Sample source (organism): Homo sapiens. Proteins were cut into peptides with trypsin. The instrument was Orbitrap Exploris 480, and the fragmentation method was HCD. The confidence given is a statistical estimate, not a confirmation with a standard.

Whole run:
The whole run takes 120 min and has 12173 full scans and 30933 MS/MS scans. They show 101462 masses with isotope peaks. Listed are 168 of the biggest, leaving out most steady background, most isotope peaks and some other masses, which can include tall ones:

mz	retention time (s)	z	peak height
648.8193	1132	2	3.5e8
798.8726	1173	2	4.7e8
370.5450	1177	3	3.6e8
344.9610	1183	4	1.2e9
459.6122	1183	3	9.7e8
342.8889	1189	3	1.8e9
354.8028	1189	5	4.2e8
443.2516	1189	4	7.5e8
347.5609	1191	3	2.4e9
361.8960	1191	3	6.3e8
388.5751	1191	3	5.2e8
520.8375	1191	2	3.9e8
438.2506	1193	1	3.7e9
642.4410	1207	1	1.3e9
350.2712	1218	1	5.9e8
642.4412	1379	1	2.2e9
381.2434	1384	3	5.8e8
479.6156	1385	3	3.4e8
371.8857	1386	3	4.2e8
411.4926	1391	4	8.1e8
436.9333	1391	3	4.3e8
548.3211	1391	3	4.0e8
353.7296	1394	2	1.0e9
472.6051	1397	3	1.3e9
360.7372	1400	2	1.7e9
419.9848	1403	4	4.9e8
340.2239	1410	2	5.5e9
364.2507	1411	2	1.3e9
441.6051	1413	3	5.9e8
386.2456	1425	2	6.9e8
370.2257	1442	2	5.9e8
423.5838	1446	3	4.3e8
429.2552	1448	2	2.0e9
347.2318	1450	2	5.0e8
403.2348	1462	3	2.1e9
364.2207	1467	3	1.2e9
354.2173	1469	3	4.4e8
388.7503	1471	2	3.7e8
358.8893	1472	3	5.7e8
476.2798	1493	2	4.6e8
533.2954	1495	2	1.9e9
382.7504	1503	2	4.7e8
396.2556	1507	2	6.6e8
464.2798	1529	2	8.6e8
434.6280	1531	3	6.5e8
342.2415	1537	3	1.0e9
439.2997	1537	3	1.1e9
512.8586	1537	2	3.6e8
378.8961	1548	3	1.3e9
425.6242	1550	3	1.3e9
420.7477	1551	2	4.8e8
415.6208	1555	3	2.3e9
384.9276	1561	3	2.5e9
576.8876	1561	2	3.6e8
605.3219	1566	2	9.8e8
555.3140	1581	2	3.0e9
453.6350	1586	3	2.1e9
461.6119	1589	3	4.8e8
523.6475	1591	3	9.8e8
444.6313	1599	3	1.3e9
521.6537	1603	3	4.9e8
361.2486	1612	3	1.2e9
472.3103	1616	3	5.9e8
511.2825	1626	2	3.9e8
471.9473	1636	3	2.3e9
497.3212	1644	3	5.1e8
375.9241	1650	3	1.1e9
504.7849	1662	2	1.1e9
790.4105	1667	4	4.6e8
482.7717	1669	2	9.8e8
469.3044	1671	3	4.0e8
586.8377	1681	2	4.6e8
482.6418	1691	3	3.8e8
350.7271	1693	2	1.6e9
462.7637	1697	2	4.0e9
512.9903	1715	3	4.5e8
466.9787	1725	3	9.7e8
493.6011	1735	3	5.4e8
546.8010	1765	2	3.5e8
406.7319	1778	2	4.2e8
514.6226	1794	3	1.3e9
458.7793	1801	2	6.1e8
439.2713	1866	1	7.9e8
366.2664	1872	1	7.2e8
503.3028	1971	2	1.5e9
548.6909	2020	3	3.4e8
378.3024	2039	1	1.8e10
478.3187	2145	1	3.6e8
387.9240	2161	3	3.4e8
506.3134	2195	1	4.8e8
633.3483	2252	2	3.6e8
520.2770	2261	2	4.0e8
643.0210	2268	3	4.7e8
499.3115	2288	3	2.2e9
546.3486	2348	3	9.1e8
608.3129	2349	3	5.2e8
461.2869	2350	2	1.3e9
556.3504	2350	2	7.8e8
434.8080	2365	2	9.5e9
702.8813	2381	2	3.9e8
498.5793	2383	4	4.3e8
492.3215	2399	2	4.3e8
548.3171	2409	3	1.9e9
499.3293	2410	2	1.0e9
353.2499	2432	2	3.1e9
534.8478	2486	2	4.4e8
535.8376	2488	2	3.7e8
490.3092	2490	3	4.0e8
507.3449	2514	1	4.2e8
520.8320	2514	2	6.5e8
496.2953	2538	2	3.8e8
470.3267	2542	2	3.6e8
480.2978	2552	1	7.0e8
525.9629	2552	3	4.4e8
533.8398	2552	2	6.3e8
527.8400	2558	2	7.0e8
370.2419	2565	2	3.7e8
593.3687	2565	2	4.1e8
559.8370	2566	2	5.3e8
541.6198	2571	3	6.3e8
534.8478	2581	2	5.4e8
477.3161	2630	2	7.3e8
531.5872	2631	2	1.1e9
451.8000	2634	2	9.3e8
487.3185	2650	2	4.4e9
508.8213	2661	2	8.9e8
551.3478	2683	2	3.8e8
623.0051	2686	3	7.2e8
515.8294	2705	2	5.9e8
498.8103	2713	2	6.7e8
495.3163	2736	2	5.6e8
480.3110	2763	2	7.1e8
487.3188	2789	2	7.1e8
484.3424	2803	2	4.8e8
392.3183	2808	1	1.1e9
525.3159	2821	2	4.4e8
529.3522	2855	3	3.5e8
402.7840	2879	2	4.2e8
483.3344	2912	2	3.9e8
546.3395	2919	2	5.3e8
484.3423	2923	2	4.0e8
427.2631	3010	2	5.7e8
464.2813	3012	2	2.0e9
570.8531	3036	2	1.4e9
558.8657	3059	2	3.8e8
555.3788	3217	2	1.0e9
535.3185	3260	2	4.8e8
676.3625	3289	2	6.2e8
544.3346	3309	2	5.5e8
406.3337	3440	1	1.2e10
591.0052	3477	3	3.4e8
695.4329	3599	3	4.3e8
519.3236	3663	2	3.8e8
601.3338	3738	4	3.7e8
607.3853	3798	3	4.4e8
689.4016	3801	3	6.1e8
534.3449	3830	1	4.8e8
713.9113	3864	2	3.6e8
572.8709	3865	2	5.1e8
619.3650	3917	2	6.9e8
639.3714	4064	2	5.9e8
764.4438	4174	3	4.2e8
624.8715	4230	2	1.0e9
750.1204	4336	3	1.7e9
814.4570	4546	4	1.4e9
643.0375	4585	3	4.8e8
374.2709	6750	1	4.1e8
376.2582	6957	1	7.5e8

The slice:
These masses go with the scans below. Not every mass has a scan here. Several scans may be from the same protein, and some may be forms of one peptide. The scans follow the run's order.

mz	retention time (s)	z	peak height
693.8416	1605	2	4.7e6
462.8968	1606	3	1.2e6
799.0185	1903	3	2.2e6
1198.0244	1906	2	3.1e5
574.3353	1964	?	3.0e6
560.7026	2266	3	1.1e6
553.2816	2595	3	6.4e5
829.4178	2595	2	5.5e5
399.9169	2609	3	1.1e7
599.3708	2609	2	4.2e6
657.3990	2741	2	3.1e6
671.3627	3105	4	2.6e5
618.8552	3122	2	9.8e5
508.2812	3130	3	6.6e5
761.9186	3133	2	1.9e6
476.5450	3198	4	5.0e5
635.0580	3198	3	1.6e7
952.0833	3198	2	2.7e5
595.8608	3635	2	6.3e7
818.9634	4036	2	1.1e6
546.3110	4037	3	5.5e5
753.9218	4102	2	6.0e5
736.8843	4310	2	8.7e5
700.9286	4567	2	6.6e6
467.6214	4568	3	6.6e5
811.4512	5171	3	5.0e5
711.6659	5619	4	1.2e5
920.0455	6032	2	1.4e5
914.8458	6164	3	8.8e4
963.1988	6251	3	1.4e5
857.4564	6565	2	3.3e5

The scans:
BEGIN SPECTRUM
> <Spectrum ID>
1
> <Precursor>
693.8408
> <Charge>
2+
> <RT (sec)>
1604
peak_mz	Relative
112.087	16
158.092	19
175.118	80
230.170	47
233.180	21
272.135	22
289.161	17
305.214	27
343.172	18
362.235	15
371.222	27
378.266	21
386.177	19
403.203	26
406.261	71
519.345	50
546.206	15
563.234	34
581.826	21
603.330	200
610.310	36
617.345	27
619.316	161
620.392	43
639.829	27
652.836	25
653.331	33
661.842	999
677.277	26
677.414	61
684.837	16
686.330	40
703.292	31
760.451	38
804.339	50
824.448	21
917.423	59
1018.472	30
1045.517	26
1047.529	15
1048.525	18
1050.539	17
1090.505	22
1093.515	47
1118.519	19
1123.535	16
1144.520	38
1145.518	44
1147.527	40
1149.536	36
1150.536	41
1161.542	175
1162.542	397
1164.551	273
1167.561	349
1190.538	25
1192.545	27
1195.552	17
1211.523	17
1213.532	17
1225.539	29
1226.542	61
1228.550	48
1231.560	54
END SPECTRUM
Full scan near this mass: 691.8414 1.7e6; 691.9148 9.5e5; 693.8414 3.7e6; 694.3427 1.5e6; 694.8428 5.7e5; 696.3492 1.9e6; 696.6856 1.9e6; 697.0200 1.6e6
Labelled peaks:
  175.118 y1
  289.161 y2
  403.203 y3
  563.234 y4
  406.261 b1
  519.345 b2
  620.392 b3
  677.414 b4
  824.448 b5
  158.092 y1-17
  272.135 y2-17
  386.177 y3-17
  546.206 y4-17
  703.292 y6-64
  804.339 y7-64
  917.423 y8-64
  760.451 b5-64
  378.266 a1
  661.842 precursor-64(2+)
  684.837 precursor-18(2+)
  112.087 Imm-R-17
  305.214 whole tag
Rank 1: [TMTpro]-TITGM[Oxidation]C[Carbamidomethyl]NNR (confidence 90%)
From: Myeloperoxidase (MPO, P05164)

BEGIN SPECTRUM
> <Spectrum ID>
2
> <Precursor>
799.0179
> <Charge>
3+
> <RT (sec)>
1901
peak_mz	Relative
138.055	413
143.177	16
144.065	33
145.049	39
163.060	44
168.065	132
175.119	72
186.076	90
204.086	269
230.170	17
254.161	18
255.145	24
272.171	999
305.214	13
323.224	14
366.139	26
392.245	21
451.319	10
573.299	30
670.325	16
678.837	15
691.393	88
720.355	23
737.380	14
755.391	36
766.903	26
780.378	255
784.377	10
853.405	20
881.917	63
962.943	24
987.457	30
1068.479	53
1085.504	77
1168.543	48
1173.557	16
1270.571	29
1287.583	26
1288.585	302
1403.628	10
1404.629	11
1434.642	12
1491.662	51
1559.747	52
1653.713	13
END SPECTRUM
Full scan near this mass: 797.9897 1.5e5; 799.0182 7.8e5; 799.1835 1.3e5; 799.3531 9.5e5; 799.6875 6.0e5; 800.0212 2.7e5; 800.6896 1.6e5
Labelled peaks:
  175.119 y1
  272.171 y2
  573.299 y5
  392.245 b1
  784.377 b4
  1085.504 b7
  254.161 y2-18
  255.145 y2-17
  853.405 b5-18
  1068.479 b7-17
  138.055 oxonium HexNAc fragment
  144.065 oxonium HexNAc fragment
  168.065 oxonium HexNAc-2H2O
  186.076 oxonium HexNAc-H2O
  204.086 oxonium HexNAc
  366.139 oxonium HexHexNAc
  678.837 Y0(2+)
  780.378 Y1(2+)
  881.917 Y2(2+)
  962.943 Y3(2+)
  1559.747 Y1
  305.214 whole tag
Rank 1: [TMTpro]-SYN[Glycan:HexNAc2Hex3Fuc1]DSVDPR (confidence 90%)
From: Myeloperoxidase (MPO, P05164)

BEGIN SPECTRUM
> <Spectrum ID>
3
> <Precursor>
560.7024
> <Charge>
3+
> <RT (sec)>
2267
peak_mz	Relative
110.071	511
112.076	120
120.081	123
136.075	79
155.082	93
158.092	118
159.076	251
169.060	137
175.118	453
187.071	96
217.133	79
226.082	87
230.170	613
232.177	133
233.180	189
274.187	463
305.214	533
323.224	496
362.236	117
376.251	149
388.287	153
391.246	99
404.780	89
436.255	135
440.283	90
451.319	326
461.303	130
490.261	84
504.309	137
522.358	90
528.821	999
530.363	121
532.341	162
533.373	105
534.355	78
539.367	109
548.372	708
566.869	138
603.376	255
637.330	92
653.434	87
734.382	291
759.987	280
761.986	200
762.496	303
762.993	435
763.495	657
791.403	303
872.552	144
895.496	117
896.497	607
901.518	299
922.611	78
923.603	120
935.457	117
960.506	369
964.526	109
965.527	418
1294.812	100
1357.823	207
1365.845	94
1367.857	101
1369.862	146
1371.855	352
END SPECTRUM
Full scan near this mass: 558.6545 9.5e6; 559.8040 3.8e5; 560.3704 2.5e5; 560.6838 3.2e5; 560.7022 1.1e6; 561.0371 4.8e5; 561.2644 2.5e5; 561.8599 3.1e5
Labelled peaks:
  451.319 y1
  548.372 y2
  539.367 y4(2+)
  532.341 b2
  603.376 b3
  566.869 b5(2+)
  530.363 y2-18
  305.214 whole tag
Rank 1: [TMTpro]-VQAK[TMTpro]PPK[TMTpro] (confidence 45%); another sequence or form (confidence 55%)
From: Chromodomain-helicase-DNA-binding protein 1 (CHD1, O14646), if the peptide is right

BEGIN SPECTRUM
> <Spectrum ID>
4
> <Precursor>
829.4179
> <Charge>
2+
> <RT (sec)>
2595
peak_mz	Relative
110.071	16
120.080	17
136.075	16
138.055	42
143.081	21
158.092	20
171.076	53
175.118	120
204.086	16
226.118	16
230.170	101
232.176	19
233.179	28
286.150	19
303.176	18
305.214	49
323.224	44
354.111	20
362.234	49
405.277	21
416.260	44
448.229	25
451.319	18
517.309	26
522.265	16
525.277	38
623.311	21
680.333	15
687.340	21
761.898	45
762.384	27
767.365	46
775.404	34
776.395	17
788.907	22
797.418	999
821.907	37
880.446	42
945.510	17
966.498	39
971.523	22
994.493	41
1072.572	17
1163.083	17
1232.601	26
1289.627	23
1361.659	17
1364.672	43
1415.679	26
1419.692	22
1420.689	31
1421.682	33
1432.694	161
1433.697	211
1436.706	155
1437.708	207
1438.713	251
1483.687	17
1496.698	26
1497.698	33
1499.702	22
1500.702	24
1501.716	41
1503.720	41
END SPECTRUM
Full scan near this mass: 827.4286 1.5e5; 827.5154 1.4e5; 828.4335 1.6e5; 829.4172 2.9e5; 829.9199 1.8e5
Labelled peaks:
  175.118 y1
  303.176 y2
  416.260 y3
  517.309 y4
  362.234 b1
  522.265 b2
  623.311 b3
  680.333 b4
  767.365 b5
  880.446 b6
  994.493 b7
  158.092 y1-17
  286.150 y2-17
  971.523 y9-64
  1072.572 y10-64
  1232.601 y11-64
  966.498 a7
  797.418 precursor-64(2+)
  305.214 whole tag
Rank 1: [TMTpro]-GC[Carbamidomethyl]TGSLNM[Oxidation]TLQR (confidence 90%)
From: PDZ and LIM domain protein 5 (PDLIM5, Q96HC4)

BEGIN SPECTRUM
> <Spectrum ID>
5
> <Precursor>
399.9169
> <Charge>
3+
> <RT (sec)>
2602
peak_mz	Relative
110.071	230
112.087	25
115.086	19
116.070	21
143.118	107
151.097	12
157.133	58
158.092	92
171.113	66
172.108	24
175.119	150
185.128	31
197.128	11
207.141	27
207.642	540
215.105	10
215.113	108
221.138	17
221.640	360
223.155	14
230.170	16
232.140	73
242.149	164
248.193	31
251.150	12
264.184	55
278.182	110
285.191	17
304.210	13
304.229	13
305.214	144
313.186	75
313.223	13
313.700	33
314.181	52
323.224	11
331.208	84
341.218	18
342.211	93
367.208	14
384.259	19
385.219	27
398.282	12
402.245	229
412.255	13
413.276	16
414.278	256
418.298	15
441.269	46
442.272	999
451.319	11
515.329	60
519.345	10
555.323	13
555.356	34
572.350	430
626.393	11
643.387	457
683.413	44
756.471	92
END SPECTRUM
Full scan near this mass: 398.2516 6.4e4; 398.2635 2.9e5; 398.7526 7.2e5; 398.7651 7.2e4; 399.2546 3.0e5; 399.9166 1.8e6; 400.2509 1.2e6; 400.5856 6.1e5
Labelled peaks:
  175.119 y1
  232.140 y2
  331.208 y3
  402.245 y4
  515.329 y5
  572.350 y6
  643.387 y7
  756.471 y8
  442.272 b1
  221.640 b1(2+)
  555.356 b2
  278.182 b2(2+)
  626.393 b3
  313.700 b3(2+)
  683.413 b4
  342.211 b4(2+)
  158.092 y1-17
  215.113 y2-17
  314.181 y3-17
  385.219 y4-17
  555.323 y6-17
  414.278 a1
  143.118 internal-GL-28
  157.133 internal-LA-28
  171.113 internal-GL
  185.128 internal-LA
  242.149 internal-LAG
  313.186 internal-AGLA
  341.218 internal-GLAV
  110.071 Imm-H
  112.087 Imm-R-17
  305.214 whole tag
Rank 1: [TMTpro]-HLAGLAVGR (confidence 99%)
From: EMILIN-1 (EMILIN1, Q9Y6C2)

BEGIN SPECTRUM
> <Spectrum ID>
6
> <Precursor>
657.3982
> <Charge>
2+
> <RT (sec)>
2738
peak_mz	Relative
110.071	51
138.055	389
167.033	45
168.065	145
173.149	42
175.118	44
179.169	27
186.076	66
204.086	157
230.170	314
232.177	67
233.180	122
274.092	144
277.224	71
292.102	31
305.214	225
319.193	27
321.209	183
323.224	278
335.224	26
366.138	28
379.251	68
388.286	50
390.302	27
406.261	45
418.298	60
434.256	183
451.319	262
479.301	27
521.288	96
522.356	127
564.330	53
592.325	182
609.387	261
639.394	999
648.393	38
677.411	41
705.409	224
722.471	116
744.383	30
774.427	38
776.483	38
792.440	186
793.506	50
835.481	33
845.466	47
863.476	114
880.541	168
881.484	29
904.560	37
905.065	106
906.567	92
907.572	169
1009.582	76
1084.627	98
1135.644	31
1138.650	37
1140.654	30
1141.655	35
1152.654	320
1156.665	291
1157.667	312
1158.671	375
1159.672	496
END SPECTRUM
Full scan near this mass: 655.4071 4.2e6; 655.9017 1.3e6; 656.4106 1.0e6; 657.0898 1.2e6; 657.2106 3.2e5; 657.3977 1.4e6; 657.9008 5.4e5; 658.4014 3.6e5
Labelled peaks:
  451.319 y1
  522.356 y2
  609.387 y3
  722.471 y4
  793.506 y5
  880.541 y6
  434.256 b1
  521.288 b2
  592.325 b3
  705.409 b4
  792.440 b5
  863.476 b6
  776.483 y5-17
  774.427 b5-18
  845.466 b6-18
  406.261 a1
  564.330 a3
  677.411 a4
  835.481 a6
  648.393 precursor-18(2+)
  305.214 whole tag
Rank 1: [TMTpro]-ESALSAK[TMTpro] (confidence 99%)
From: von Willebrand factor A domain-containing protein 1 (VWA1, Q6PCB0)

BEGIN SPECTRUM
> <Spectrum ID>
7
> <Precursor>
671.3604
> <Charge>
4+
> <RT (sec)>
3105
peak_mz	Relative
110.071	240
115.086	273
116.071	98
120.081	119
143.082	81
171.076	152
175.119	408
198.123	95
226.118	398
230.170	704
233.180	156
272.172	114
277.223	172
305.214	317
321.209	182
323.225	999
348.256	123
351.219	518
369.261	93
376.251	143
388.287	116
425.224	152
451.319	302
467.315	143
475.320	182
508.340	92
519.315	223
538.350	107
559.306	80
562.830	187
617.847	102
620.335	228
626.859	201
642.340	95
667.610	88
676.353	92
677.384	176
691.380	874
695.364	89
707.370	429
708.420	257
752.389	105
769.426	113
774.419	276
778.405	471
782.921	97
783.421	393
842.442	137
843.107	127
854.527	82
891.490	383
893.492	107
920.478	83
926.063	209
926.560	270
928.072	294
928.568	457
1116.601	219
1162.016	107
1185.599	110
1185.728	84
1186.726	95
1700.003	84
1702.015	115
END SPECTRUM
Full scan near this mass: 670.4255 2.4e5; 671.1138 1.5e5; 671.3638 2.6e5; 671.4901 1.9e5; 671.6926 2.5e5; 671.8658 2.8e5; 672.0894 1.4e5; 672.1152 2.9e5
Labelled peaks:
  175.119 y1
  620.335 y6
  707.370 y7
  778.405 y8
  891.490 y9
  1116.601 y11
  369.261 b1(2+)
  519.315 b4(2+)
  562.830 b5(2+)
  626.859 b6(2+)
  691.380 b7(2+)
  783.421 b9(2+)
  774.419 b9-18(2+)
  305.214 whole tag
Rank 1: [TMTpro]-K[TMTpro]AN[Deamidated]NSQEPSPQLASSVASTR at M+1 (confidence 80%); another sequence or form (confidence 20%)
From: PDZ and LIM domain protein 5 (PDLIM5, Q96HC4), if the peptide is right

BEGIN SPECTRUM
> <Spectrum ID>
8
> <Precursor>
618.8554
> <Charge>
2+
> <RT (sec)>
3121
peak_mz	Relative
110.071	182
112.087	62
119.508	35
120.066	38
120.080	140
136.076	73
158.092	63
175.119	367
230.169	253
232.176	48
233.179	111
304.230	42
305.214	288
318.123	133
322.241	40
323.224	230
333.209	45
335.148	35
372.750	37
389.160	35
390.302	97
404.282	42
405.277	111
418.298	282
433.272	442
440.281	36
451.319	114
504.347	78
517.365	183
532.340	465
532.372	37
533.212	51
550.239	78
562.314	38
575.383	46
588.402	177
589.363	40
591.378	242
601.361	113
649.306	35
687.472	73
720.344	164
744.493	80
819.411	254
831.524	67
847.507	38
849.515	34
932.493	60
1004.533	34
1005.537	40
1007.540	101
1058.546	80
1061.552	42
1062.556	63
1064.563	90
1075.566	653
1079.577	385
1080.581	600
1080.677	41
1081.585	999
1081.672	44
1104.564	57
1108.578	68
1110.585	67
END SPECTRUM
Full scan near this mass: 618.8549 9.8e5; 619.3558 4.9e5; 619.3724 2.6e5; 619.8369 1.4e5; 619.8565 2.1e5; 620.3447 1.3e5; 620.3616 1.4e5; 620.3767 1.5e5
Labelled peaks:
  175.119 y1
  335.148 y2
  550.239 y5
  649.306 y6
  720.344 y7
  819.411 y8
  418.298 b1
  517.365 b2
  588.402 b3
  687.472 b4
  744.493 b5
  831.524 b6
  158.092 y1-17
  318.123 y2-17
  389.160 y3-17
  533.212 y5-17
  390.302 a1
  112.087 Imm-R-17
  305.214 whole tag
Rank 1: [TMTpro]-LVAVGSAC[Carbamidomethyl]R (confidence 99%)
From: Complement component C8 gamma chain (C8G, P07360)

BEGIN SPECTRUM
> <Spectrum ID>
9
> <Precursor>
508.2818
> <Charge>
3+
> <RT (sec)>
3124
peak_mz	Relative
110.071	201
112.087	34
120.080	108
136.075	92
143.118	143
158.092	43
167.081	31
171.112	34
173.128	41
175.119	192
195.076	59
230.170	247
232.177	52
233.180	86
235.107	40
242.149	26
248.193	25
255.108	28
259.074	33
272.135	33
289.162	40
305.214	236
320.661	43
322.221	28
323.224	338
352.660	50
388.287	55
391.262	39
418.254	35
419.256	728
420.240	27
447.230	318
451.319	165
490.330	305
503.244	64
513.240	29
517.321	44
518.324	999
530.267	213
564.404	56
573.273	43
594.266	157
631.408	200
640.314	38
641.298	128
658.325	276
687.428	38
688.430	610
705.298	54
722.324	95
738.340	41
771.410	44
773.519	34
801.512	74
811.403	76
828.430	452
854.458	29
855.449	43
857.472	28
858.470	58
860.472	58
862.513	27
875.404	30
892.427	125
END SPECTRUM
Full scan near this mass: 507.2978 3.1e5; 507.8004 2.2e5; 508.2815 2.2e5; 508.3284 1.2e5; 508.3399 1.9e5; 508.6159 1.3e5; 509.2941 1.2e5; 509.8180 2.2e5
Labelled peaks:
  175.119 y1
  289.162 y2
  447.230 y4
  594.266 y5
  722.324 y6
  892.427 y8
  419.256 b1
  518.324 b2
  631.408 b3
  688.430 b4
  801.512 b5
  158.092 y1-17
  272.135 y2-17
  530.267 y5-64
  658.325 y6-64
  705.298 y6-17
  352.660 y6-18(2+)
  771.410 y7-64
  828.430 y8-64
  875.404 y8-17
  391.262 a1
  490.330 a2
  773.519 a5
  143.118 internal-IG-28
  171.112 internal-IG
  242.149 internal-LQ
  112.087 Imm-R-17
  305.214 whole tag
Rank 1: [TMTpro]-NVIGLQM[Oxidation]GTNR (confidence 99%)
From: Transgelin-2 (TAGLN2, P37802)

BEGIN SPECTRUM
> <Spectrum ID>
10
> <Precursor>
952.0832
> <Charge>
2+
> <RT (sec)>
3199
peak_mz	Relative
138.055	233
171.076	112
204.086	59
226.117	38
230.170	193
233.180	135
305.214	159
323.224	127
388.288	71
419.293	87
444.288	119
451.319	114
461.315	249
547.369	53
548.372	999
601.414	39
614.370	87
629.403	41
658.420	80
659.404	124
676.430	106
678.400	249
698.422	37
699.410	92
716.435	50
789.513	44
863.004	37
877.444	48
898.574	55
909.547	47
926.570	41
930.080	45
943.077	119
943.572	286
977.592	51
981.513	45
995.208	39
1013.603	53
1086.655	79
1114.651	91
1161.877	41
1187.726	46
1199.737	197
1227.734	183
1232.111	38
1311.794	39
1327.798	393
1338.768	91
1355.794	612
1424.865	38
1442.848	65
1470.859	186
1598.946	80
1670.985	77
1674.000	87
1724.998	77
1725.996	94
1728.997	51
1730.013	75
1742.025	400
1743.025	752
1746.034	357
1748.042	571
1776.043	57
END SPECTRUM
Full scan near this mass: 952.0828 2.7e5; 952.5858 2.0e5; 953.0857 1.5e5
Labelled peaks:
  451.319 y1
  548.372 y2
  676.430 y3
  789.513 y4
  977.592 y6
  1187.726 y8
  1442.848 y11
  461.315 b1
  629.403 b3
  716.435 b4
  926.570 b6
  1013.603 b7
  1114.651 b8
  1227.734 b9
  614.370 b9(2+)
  1355.794 b10
  678.400 b10(2+)
  658.420 y3-18
  659.404 y3-17
  1327.798 y10-18
  698.422 b4-18
  699.410 b4-17
  909.547 b6-17
  1338.768 b10-17
  601.414 a3
  898.574 a6
  1086.655 a8
  1199.737 a9
  943.077 precursor-18(2+)
  943.572 precursor-17(2+)
  226.117 internal-QP
  305.214 whole tag
Rank 1: [TMTpro]-RPASPISTIQPK[TMTpro] (confidence 99%)
From: Complement component C8 gamma chain (C8G, P07360)

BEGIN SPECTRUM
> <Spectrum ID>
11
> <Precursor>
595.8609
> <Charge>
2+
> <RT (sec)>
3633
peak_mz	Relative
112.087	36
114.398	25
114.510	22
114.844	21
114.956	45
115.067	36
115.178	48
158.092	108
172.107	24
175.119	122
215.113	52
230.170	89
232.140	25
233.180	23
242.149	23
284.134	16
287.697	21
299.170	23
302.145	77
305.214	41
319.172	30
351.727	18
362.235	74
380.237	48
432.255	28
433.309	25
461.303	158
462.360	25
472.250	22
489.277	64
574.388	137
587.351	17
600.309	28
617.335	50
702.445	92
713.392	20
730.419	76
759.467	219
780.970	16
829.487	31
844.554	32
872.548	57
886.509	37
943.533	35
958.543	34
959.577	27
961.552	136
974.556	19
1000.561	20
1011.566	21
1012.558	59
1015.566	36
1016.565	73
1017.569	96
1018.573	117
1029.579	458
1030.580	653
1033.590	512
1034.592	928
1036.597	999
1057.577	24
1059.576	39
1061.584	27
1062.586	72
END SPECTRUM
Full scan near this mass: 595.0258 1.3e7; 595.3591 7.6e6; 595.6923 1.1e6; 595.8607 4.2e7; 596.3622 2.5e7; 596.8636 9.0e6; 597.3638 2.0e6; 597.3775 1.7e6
Labelled peaks:
  175.119 y1
  232.140 y2
  319.172 y3
  432.255 y4
  489.277 y5
  617.335 y6
  730.419 y7
  829.487 y8
  362.235 b1
  461.303 b2
  574.388 b3
  702.445 b4
  759.467 b5
  872.548 b6
  959.577 b7
  158.092 y1-17
  215.113 y2-17
  302.145 y3-17
  472.250 y5-17
  600.309 y6-17
  713.392 y7-17
  433.309 a2
  844.554 a6
  587.351 precursor-17(2+)
  299.170 internal-LQG
  112.087 Imm-R-17
  305.214 whole tag
Rank 1: [TMTpro]-GVLQGLSGR (confidence 99%)
From: EMILIN-1 (EMILIN1, Q9Y6C2)

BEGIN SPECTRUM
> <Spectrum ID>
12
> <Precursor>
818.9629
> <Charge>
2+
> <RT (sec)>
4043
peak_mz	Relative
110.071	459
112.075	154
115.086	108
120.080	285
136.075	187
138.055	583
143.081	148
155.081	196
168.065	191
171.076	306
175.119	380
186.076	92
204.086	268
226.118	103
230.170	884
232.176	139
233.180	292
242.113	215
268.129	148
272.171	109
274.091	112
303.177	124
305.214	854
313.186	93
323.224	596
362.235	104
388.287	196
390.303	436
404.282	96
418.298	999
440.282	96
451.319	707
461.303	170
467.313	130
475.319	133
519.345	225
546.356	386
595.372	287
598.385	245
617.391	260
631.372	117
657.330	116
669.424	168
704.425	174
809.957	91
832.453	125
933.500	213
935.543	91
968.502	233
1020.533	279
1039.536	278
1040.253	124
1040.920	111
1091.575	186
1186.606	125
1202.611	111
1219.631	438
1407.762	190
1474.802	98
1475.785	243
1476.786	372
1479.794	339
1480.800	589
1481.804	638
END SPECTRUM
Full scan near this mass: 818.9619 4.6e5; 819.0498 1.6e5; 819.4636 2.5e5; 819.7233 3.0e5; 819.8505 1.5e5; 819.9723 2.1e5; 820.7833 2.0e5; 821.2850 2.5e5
Labelled peaks:
  451.319 y1
  598.385 y2
  669.424 y3
  832.453 y4
  933.500 y5
  1020.533 y6
  1091.575 y7
  1219.631 y8
  418.298 b1
  546.356 b2
  617.391 b3
  704.425 b4
  968.502 b6
  1039.536 b7
  1186.606 b8
  1202.611 y8-17
  390.303 a1
  809.957 precursor-18(2+)
  120.080 Imm-F
  305.214 whole tag
Rank 1: [TMTpro]-IQASTM[Dioxidation]AFK[TMTpro] (confidence 90%)
From: Transgelin-2 (TAGLN2, P37802)

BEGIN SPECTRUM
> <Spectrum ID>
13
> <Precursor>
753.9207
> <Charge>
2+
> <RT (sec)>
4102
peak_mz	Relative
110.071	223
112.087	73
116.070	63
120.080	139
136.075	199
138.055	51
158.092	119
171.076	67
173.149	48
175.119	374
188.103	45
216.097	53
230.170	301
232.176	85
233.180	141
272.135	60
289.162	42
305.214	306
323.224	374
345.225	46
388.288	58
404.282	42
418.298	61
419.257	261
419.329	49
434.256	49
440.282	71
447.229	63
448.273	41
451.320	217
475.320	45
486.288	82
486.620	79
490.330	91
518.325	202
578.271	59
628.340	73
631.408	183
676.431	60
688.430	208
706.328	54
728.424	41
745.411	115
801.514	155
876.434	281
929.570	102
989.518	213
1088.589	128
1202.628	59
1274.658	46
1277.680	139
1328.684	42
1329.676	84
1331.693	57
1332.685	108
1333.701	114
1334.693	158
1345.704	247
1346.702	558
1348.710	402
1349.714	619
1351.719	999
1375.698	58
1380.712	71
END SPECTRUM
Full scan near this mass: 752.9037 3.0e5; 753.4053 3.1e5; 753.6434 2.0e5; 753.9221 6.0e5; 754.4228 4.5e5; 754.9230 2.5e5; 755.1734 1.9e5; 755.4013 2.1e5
Against scan 9, the neutral mass is about 16.00 Da lighter. Shared peaks include scan 9's b1, b2, b3, b4, b5, y1, y2 and y4. Moved by the same mass: scan 9's y5 to 578.271, y6 to 706.328, y8 to 876.434.
Labelled peaks:
  175.119 y1
  289.162 y2
  447.229 y4
  578.271 y5
  706.328 y6
  876.434 y8
  989.518 y9
  1088.589 y10
  419.257 b1
  518.325 b2
  631.408 b3
  688.430 b4
  801.514 b5
  929.570 b6
  158.092 y1-17
  272.135 y2-17
  490.330 a2
  745.411 precursor-17(2+)
  112.087 Imm-R-17
  305.214 whole tag
Rank 1: [TMTpro]-NVIGLQMGTNR (confidence 99%)
From: Transgelin-2 (TAGLN2, P37802)

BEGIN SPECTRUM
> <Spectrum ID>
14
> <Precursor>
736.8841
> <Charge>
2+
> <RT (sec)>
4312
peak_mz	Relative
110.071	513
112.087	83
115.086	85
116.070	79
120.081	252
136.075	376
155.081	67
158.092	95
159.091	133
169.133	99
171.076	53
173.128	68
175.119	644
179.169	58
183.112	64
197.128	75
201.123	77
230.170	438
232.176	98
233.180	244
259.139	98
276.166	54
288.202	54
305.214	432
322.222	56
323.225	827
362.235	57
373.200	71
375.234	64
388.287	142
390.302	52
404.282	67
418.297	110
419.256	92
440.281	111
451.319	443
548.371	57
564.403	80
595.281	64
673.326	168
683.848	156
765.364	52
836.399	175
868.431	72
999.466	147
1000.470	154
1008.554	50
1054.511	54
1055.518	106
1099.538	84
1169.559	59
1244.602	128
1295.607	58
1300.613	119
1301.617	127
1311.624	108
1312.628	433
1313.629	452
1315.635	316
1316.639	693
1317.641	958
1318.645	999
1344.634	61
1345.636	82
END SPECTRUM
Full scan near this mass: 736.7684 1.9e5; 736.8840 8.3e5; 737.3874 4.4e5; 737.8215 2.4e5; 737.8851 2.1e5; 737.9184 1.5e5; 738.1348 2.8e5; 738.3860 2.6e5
Labelled peaks:
  175.119 y1
  276.166 y2
  375.234 y3
  868.431 y7
  1054.511 y8
  419.256 b1
  765.364 b3
  836.399 b4
  999.466 b5
  158.092 y1-17
  259.139 y2-17
  112.087 Imm-R-17
  136.075 Imm-Y
  159.091 Imm-W
  305.214 whole tag
  1000.470 b5 isotope
Rank 1: [TMTpro]-NWC[Carbamidomethyl]AYVVTR (confidence 99%)
From: EMILIN-1 (EMILIN1, Q9Y6C2)

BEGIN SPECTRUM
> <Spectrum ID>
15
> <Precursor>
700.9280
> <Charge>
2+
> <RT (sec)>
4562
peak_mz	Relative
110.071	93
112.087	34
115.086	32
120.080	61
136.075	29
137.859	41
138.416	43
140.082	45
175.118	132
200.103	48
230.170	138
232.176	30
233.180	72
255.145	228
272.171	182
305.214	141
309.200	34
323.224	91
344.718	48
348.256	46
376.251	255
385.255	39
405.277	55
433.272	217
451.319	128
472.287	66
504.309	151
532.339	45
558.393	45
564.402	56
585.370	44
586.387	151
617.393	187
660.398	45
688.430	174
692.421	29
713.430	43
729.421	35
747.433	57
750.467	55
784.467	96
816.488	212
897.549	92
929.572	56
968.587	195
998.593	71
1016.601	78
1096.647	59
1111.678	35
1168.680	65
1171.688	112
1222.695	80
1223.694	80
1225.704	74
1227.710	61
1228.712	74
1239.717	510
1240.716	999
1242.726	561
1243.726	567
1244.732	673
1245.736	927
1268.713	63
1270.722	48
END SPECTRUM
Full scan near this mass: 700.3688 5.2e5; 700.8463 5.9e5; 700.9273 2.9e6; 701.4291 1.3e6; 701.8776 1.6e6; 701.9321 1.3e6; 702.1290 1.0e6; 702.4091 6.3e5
Labelled peaks:
  175.118 y1
  272.171 y2
  385.255 y3
  472.287 y4
  585.370 y5
  713.430 y6
  784.467 y7
  897.549 y8
  968.587 y9
  433.272 b1
  504.309 b2
  617.393 b3
  688.430 b4
  816.488 b5
  929.572 b6
  1016.601 b7
  255.145 y2-17
  998.593 b7-18
  1111.678 b8-18
  405.277 a1
  692.421 precursor-17(2+)
  112.087 Imm-R-17
  305.214 whole tag
Rank 1: [TMTpro]-QALAQISLPR (confidence 99%)
From: Myeloperoxidase (MPO, P05164)

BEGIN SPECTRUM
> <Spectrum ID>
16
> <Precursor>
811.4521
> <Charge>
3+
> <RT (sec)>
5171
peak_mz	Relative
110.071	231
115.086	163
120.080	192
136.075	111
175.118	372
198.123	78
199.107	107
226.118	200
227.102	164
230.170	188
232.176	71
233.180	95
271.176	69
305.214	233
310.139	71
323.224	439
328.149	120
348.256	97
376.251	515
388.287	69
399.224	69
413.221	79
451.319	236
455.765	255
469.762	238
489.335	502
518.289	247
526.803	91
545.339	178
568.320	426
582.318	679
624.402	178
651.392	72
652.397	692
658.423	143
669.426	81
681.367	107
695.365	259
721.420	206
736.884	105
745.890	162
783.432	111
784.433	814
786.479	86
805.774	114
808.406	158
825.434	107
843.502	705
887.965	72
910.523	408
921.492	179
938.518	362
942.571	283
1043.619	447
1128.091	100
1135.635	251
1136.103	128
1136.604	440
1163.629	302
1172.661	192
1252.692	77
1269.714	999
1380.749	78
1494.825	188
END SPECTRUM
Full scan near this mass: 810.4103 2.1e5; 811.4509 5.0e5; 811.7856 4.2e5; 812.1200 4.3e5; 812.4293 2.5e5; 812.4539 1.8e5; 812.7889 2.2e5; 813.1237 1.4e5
Labelled peaks:
  175.118 y1
  545.339 y5
  658.423 y6
  786.479 y7
  843.502 y8
  942.571 y9
  1043.619 y10
  1172.661 y11
  1269.714 y12
  1494.825 y14
  825.434 b4
  413.221 b4(2+)
  938.518 b5
  469.762 b5(2+)
  518.289 b6(2+)
  1163.629 b7
  582.318 b7(2+)
  695.365 b9(2+)
  745.890 b10(2+)
  887.965 b13(2+)
  271.176 y2-17
  1252.692 y12-17
  1380.749 y13-17
  808.406 b4-17
  921.492 b5-17
  736.884 b10-18(2+)
  910.523 a5
  1135.635 a7
  805.774 precursor-17(3+)
  198.123 internal-PQ-28
  199.107 internal-PE-28
  226.118 internal-PQ
  227.102 internal-PE
  310.139 internal-PET-18
  328.149 internal-PET
  120.080 Imm-F
  305.214 whole tag
Rank 1: [TMTpro]-RFC[Carbamidomethyl]GLPQPETVGQLGTVLR (confidence 99%)
From: Myeloperoxidase (MPO, P05164)

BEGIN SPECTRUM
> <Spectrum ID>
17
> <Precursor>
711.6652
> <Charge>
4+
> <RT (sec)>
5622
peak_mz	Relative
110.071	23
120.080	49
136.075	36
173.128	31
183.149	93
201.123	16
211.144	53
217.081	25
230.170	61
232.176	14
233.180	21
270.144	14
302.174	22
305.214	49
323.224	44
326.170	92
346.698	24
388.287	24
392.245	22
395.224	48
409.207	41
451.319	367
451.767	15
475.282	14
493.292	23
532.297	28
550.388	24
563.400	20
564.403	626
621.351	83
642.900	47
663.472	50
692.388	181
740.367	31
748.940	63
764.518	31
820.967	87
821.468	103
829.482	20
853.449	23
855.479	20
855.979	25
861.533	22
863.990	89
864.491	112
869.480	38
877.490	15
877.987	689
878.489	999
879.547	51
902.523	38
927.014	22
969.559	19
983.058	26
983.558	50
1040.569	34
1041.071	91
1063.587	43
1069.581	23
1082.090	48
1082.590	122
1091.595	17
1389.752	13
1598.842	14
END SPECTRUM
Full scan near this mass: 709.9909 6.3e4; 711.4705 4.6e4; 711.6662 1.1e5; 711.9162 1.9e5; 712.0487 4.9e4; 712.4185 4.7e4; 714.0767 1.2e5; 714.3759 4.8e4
Labelled peaks:
  451.319 y1
  564.403 y2
  663.472 y3
  764.518 y4
  879.547 y5
  392.245 b1
  493.292 b2
  621.351 b3
  692.388 b4
  902.523 b6
  642.900 b9(2+)
  748.940 b11(2+)
  820.967 b13(2+)
  877.987 b14(2+)
  983.058 b16(2+)
  1040.569 b17(2+)
  861.533 y5-18
  475.282 b2-18
  869.480 b14-17(2+)
  1082.090 b18-18(2+)
  1082.590 b18-17(2+)
  173.128 internal-TV-28
  183.149 internal-PL-28
  201.123 internal-TV
  211.144 internal-PL
  217.081 internal-DT
  326.170 internal-PLD
  305.214 whole tag
  821.468 b13(2+) isotope
  878.489 b14(2+) isotope
  983.558 b16(2+) isotope
Rank 1: [TMTpro]-STQAPLIIRPDSGNPLDTVLK[TMTpro] (confidence 99%)
From: Nicotinamide phosphoribosyltransferase (NAMPT, P43490)

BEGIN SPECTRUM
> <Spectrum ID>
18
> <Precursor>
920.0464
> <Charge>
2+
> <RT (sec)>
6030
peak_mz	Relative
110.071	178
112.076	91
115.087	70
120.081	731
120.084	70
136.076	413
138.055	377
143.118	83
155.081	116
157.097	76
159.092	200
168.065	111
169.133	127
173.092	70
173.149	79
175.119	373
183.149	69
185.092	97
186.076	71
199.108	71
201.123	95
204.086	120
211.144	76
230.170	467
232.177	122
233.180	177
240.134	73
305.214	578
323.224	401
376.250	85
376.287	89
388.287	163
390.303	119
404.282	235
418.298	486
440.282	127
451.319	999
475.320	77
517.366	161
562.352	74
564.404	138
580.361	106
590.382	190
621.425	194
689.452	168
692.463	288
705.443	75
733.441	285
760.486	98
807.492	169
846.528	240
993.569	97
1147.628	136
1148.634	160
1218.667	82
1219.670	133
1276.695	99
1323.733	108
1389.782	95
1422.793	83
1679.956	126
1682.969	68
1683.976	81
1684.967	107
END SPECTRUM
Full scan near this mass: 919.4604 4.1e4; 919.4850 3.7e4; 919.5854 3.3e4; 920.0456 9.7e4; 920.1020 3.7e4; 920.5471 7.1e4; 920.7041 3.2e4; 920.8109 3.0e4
Labelled peaks:
  451.319 y1
  564.404 y2
  621.425 y3
  692.463 y4
  807.492 y5
  993.569 y6
  418.298 b1
  517.366 b2
  733.441 b4
  846.528 b5
  1147.628 b7
  1218.667 b8
  390.303 a1
  705.443 a4
  159.092 Imm-W
  305.214 whole tag
  1148.634 b7 isotope
Rank 1: [TMTpro]-LVSELWDAGIK[TMTpro] (confidence 99%)
From: Histidine--tRNA ligase, cytoplasmic (HARS1, P12081)

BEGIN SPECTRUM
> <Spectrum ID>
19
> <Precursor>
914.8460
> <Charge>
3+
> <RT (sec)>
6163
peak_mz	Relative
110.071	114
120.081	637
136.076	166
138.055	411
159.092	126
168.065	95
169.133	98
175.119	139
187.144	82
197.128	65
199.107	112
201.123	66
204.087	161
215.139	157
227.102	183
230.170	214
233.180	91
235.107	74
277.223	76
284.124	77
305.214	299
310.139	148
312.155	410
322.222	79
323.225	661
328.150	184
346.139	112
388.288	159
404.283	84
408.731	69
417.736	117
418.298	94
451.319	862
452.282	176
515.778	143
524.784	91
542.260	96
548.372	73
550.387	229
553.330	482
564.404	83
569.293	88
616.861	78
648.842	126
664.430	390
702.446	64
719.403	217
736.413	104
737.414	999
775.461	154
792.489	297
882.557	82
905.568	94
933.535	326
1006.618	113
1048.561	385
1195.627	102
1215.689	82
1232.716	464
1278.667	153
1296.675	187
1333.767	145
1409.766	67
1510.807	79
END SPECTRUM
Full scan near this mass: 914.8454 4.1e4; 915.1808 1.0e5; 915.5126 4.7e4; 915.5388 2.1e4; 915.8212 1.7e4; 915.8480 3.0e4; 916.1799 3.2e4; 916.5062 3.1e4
Labelled peaks:
  451.319 y1
  550.387 y2
  664.430 y3
  792.489 y4
  905.568 y5
  1006.618 y6
  1232.716 y8
  616.861 y8(2+)
  1333.767 y9
  452.282 b1
  553.330 b2
  737.414 b4
  933.535 b6
  1048.561 b7
  1195.627 b8
  1296.675 b9
  1409.766 b10
  1510.807 b11
  775.461 y4-17
  1215.689 y8-17
  719.403 b4-18
  1278.667 b9-18
  169.133 internal-PV-28
  187.144 internal-TI-28
  197.128 internal-PV
  199.107 internal-TP
  215.139 internal-TI
  227.102 internal-PE
  310.139 internal-TPE-18
  312.155 internal-PVD
  328.150 internal-TPE
  569.293 internal-PETLQ
  120.081 Imm-F
  305.214 whole tag
Rank 1: [TMTpro]-FTPSPVDFTITPETLQNVK[TMTpro] (confidence 99%)
From: Vacuolar protein sorting-associated protein 26C (VPS26C, O14972)

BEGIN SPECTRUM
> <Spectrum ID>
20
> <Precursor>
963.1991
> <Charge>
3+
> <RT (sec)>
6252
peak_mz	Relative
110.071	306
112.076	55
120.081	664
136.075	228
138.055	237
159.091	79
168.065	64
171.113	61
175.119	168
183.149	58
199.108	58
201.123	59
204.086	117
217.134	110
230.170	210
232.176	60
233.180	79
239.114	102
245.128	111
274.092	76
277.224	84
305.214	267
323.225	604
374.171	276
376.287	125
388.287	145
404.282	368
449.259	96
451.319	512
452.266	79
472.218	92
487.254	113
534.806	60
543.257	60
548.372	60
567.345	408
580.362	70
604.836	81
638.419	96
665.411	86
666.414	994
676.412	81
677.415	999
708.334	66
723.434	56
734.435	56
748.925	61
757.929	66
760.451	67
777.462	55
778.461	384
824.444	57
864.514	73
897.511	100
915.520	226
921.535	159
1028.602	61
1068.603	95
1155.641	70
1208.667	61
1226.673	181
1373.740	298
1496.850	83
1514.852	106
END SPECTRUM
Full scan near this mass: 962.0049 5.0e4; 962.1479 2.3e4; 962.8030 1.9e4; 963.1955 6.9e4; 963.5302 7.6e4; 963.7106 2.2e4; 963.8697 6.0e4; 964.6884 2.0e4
Labelled peaks:
  451.319 y1
  580.362 y2
  677.415 y3
  778.461 y4
  915.520 y5
  1028.602 y6
  1514.852 y10
  757.929 y10(2+)
  404.282 b1
  567.345 b2
  666.414 b3
  864.514 b5
  921.535 b6
  1068.603 b7
  1155.641 b8
  1226.673 b9
  1373.740 b10
  760.451 y4-18
  897.511 y5-18
  449.259 y5-18(2+)
  1496.850 y10-18
  748.925 y10-18(2+)
  1208.667 b9-18
  376.287 a1
  638.419 a3
  171.113 internal-PT-28
  199.108 internal-PT
  217.134 internal-FP-28
  239.114 internal-HT
  245.128 internal-FP
  374.171 internal-PFE
  487.254 internal-PFEL
  110.071 Imm-H
  120.081 Imm-F
  136.075 Imm-Y
  305.214 whole tag
Rank 1: [TMTpro]-VYVPTGFSAFPFELLHTPEK[TMTpro] (confidence 99%)
From: Epoxide hydrolase 1 (EPHX1, P07099)

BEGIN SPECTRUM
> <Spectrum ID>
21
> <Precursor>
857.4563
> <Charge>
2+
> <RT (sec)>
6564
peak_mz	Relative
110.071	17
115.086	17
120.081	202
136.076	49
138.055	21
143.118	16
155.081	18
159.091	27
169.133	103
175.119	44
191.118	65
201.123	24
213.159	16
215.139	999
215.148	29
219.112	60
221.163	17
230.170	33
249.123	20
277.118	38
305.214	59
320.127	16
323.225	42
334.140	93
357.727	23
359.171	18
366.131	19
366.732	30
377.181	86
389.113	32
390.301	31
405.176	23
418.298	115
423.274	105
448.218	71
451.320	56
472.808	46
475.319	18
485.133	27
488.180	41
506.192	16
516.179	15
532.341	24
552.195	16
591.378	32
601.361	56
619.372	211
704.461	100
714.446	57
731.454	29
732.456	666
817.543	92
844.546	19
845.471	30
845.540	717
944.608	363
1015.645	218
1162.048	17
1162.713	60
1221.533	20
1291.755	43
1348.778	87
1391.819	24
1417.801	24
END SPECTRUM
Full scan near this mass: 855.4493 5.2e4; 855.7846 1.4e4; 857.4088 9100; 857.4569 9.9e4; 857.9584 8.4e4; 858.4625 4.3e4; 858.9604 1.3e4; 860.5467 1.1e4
Labelled peaks:
  215.139 y2
  366.131 y3
  552.195 y5
  418.298 b1
  475.319 b2
  532.341 b3
  619.372 b4
  732.456 b5
  845.540 b6
  944.608 b7
  1015.645 b8
  1162.713 b9
  1291.755 b10
  1348.778 b11
  601.361 b4-18
  714.446 b5-18
  390.301 a1
  591.378 a4
  704.461 a5
  817.543 a6
  191.118 internal-AF-28
  201.123 internal-SL
  213.159 internal-IV
  219.112 internal-AF
  249.123 internal-FE-28
  277.118 internal-FE
  334.140 internal-FEG
  405.176 internal-AFEG
  485.133 internal-FEGC[Trioxidation]
  120.081 Imm-F
  305.214 whole tag
Rank 1: [TMTpro]-LGGSLIVAFEGC[Trioxidation]PV (confidence 90%)
From: Destrin (DSTN, P60981)

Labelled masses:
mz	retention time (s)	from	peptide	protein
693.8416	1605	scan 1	[TMTpro]-TITGM[Oxidation]C[Carbamidomethyl]NNR	MPO
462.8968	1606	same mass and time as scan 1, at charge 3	[TMTpro]-TITGM[Oxidation]C[Carbamidomethyl]NNR	MPO
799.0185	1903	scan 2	[TMTpro]-SYN[Glycan:HexNAc2Hex3Fuc1]DSVDPR	MPO
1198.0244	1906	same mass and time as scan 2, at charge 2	[TMTpro]-SYN[Glycan:HexNAc2Hex3Fuc1]DSVDPR	MPO
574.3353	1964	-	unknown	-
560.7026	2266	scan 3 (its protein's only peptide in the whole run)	[TMTpro]-VQAK[TMTpro]PPK[TMTpro] (only a guess)	CHD1, if the peptide is right (rests on one peptide)
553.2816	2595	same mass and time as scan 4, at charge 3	[TMTpro]-GC[Carbamidomethyl]TGSLNM[Oxidation]TLQR	PDLIM5
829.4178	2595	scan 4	[TMTpro]-GC[Carbamidomethyl]TGSLNM[Oxidation]TLQR	PDLIM5
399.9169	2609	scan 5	[TMTpro]-HLAGLAVGR	EMILIN1
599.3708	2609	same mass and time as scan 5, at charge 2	[TMTpro]-HLAGLAVGR	EMILIN1
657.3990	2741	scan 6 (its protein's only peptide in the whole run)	[TMTpro]-ESALSAK[TMTpro]	VWA1 (rests on one peptide)
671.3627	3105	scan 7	[TMTpro]-K[TMTpro]AN[Deamidated]NSQEPSPQLASSVASTR at M+1 (uncertain)	PDLIM5, if the peptide is right
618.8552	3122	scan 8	[TMTpro]-LVAVGSAC[Carbamidomethyl]R	C8G
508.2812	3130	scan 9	[TMTpro]-NVIGLQM[Oxidation]GTNR	TAGLN2
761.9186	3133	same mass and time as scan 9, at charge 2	[TMTpro]-NVIGLQM[Oxidation]GTNR	TAGLN2
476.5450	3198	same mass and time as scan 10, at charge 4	[TMTpro]-RPASPISTIQPK[TMTpro]	C8G
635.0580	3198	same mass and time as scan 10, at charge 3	[TMTpro]-RPASPISTIQPK[TMTpro]	C8G
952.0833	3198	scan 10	[TMTpro]-RPASPISTIQPK[TMTpro]	C8G
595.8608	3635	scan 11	[TMTpro]-GVLQGLSGR	EMILIN1
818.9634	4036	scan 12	[TMTpro]-IQASTM[Dioxidation]AFK[TMTpro]	TAGLN2
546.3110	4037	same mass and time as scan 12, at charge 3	[TMTpro]-IQASTM[Dioxidation]AFK[TMTpro]	TAGLN2
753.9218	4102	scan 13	[TMTpro]-NVIGLQMGTNR	TAGLN2
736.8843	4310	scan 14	[TMTpro]-NWC[Carbamidomethyl]AYVVTR	EMILIN1
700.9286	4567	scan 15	[TMTpro]-QALAQISLPR	MPO
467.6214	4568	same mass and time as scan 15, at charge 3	[TMTpro]-QALAQISLPR	MPO
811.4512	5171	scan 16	[TMTpro]-RFC[Carbamidomethyl]GLPQPETVGQLGTVLR	MPO
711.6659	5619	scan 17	[TMTpro]-STQAPLIIRPDSGNPLDTVLK[TMTpro]	NAMPT
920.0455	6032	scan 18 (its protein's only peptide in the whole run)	[TMTpro]-LVSELWDAGIK[TMTpro]	HARS1 (rests on one peptide)
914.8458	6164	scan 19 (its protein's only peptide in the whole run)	[TMTpro]-FTPSPVDFTITPETLQNVK[TMTpro]	VPS26C (rests on one peptide)
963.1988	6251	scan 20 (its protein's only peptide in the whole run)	[TMTpro]-VYVPTGFSAFPFELLHTPEK[TMTpro]	EPHX1 (rests on one peptide)
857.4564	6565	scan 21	[TMTpro]-LGGSLIVAFEGC[Trioxidation]PV	DSTN

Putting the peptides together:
- Scans 1, 2, 15 and 16: 4 peptides of Myeloperoxidase (MPO, P05164). These scans cover residues 175-183, 481-489, 604-622 and 692-701 of its 745 residues.
- Scans 5, 11 and 14: 3 peptides of EMILIN-1 (EMILIN1, Q9Y6C2). These scans cover residues 58-66, 197-205 and 339-347 of its 1016 residues.
- Scans 8 and 10: 2 peptides of Complement component C8 gamma chain (C8G, P07360). These scans cover residues 28-39 and 53-61 of its 202 residues.
- Scans 9, 12 and 13: 2 peptides of Transgelin-2 (TAGLN2, P37802). These scans cover residues 80-88 and 172-182 of its 199 residues.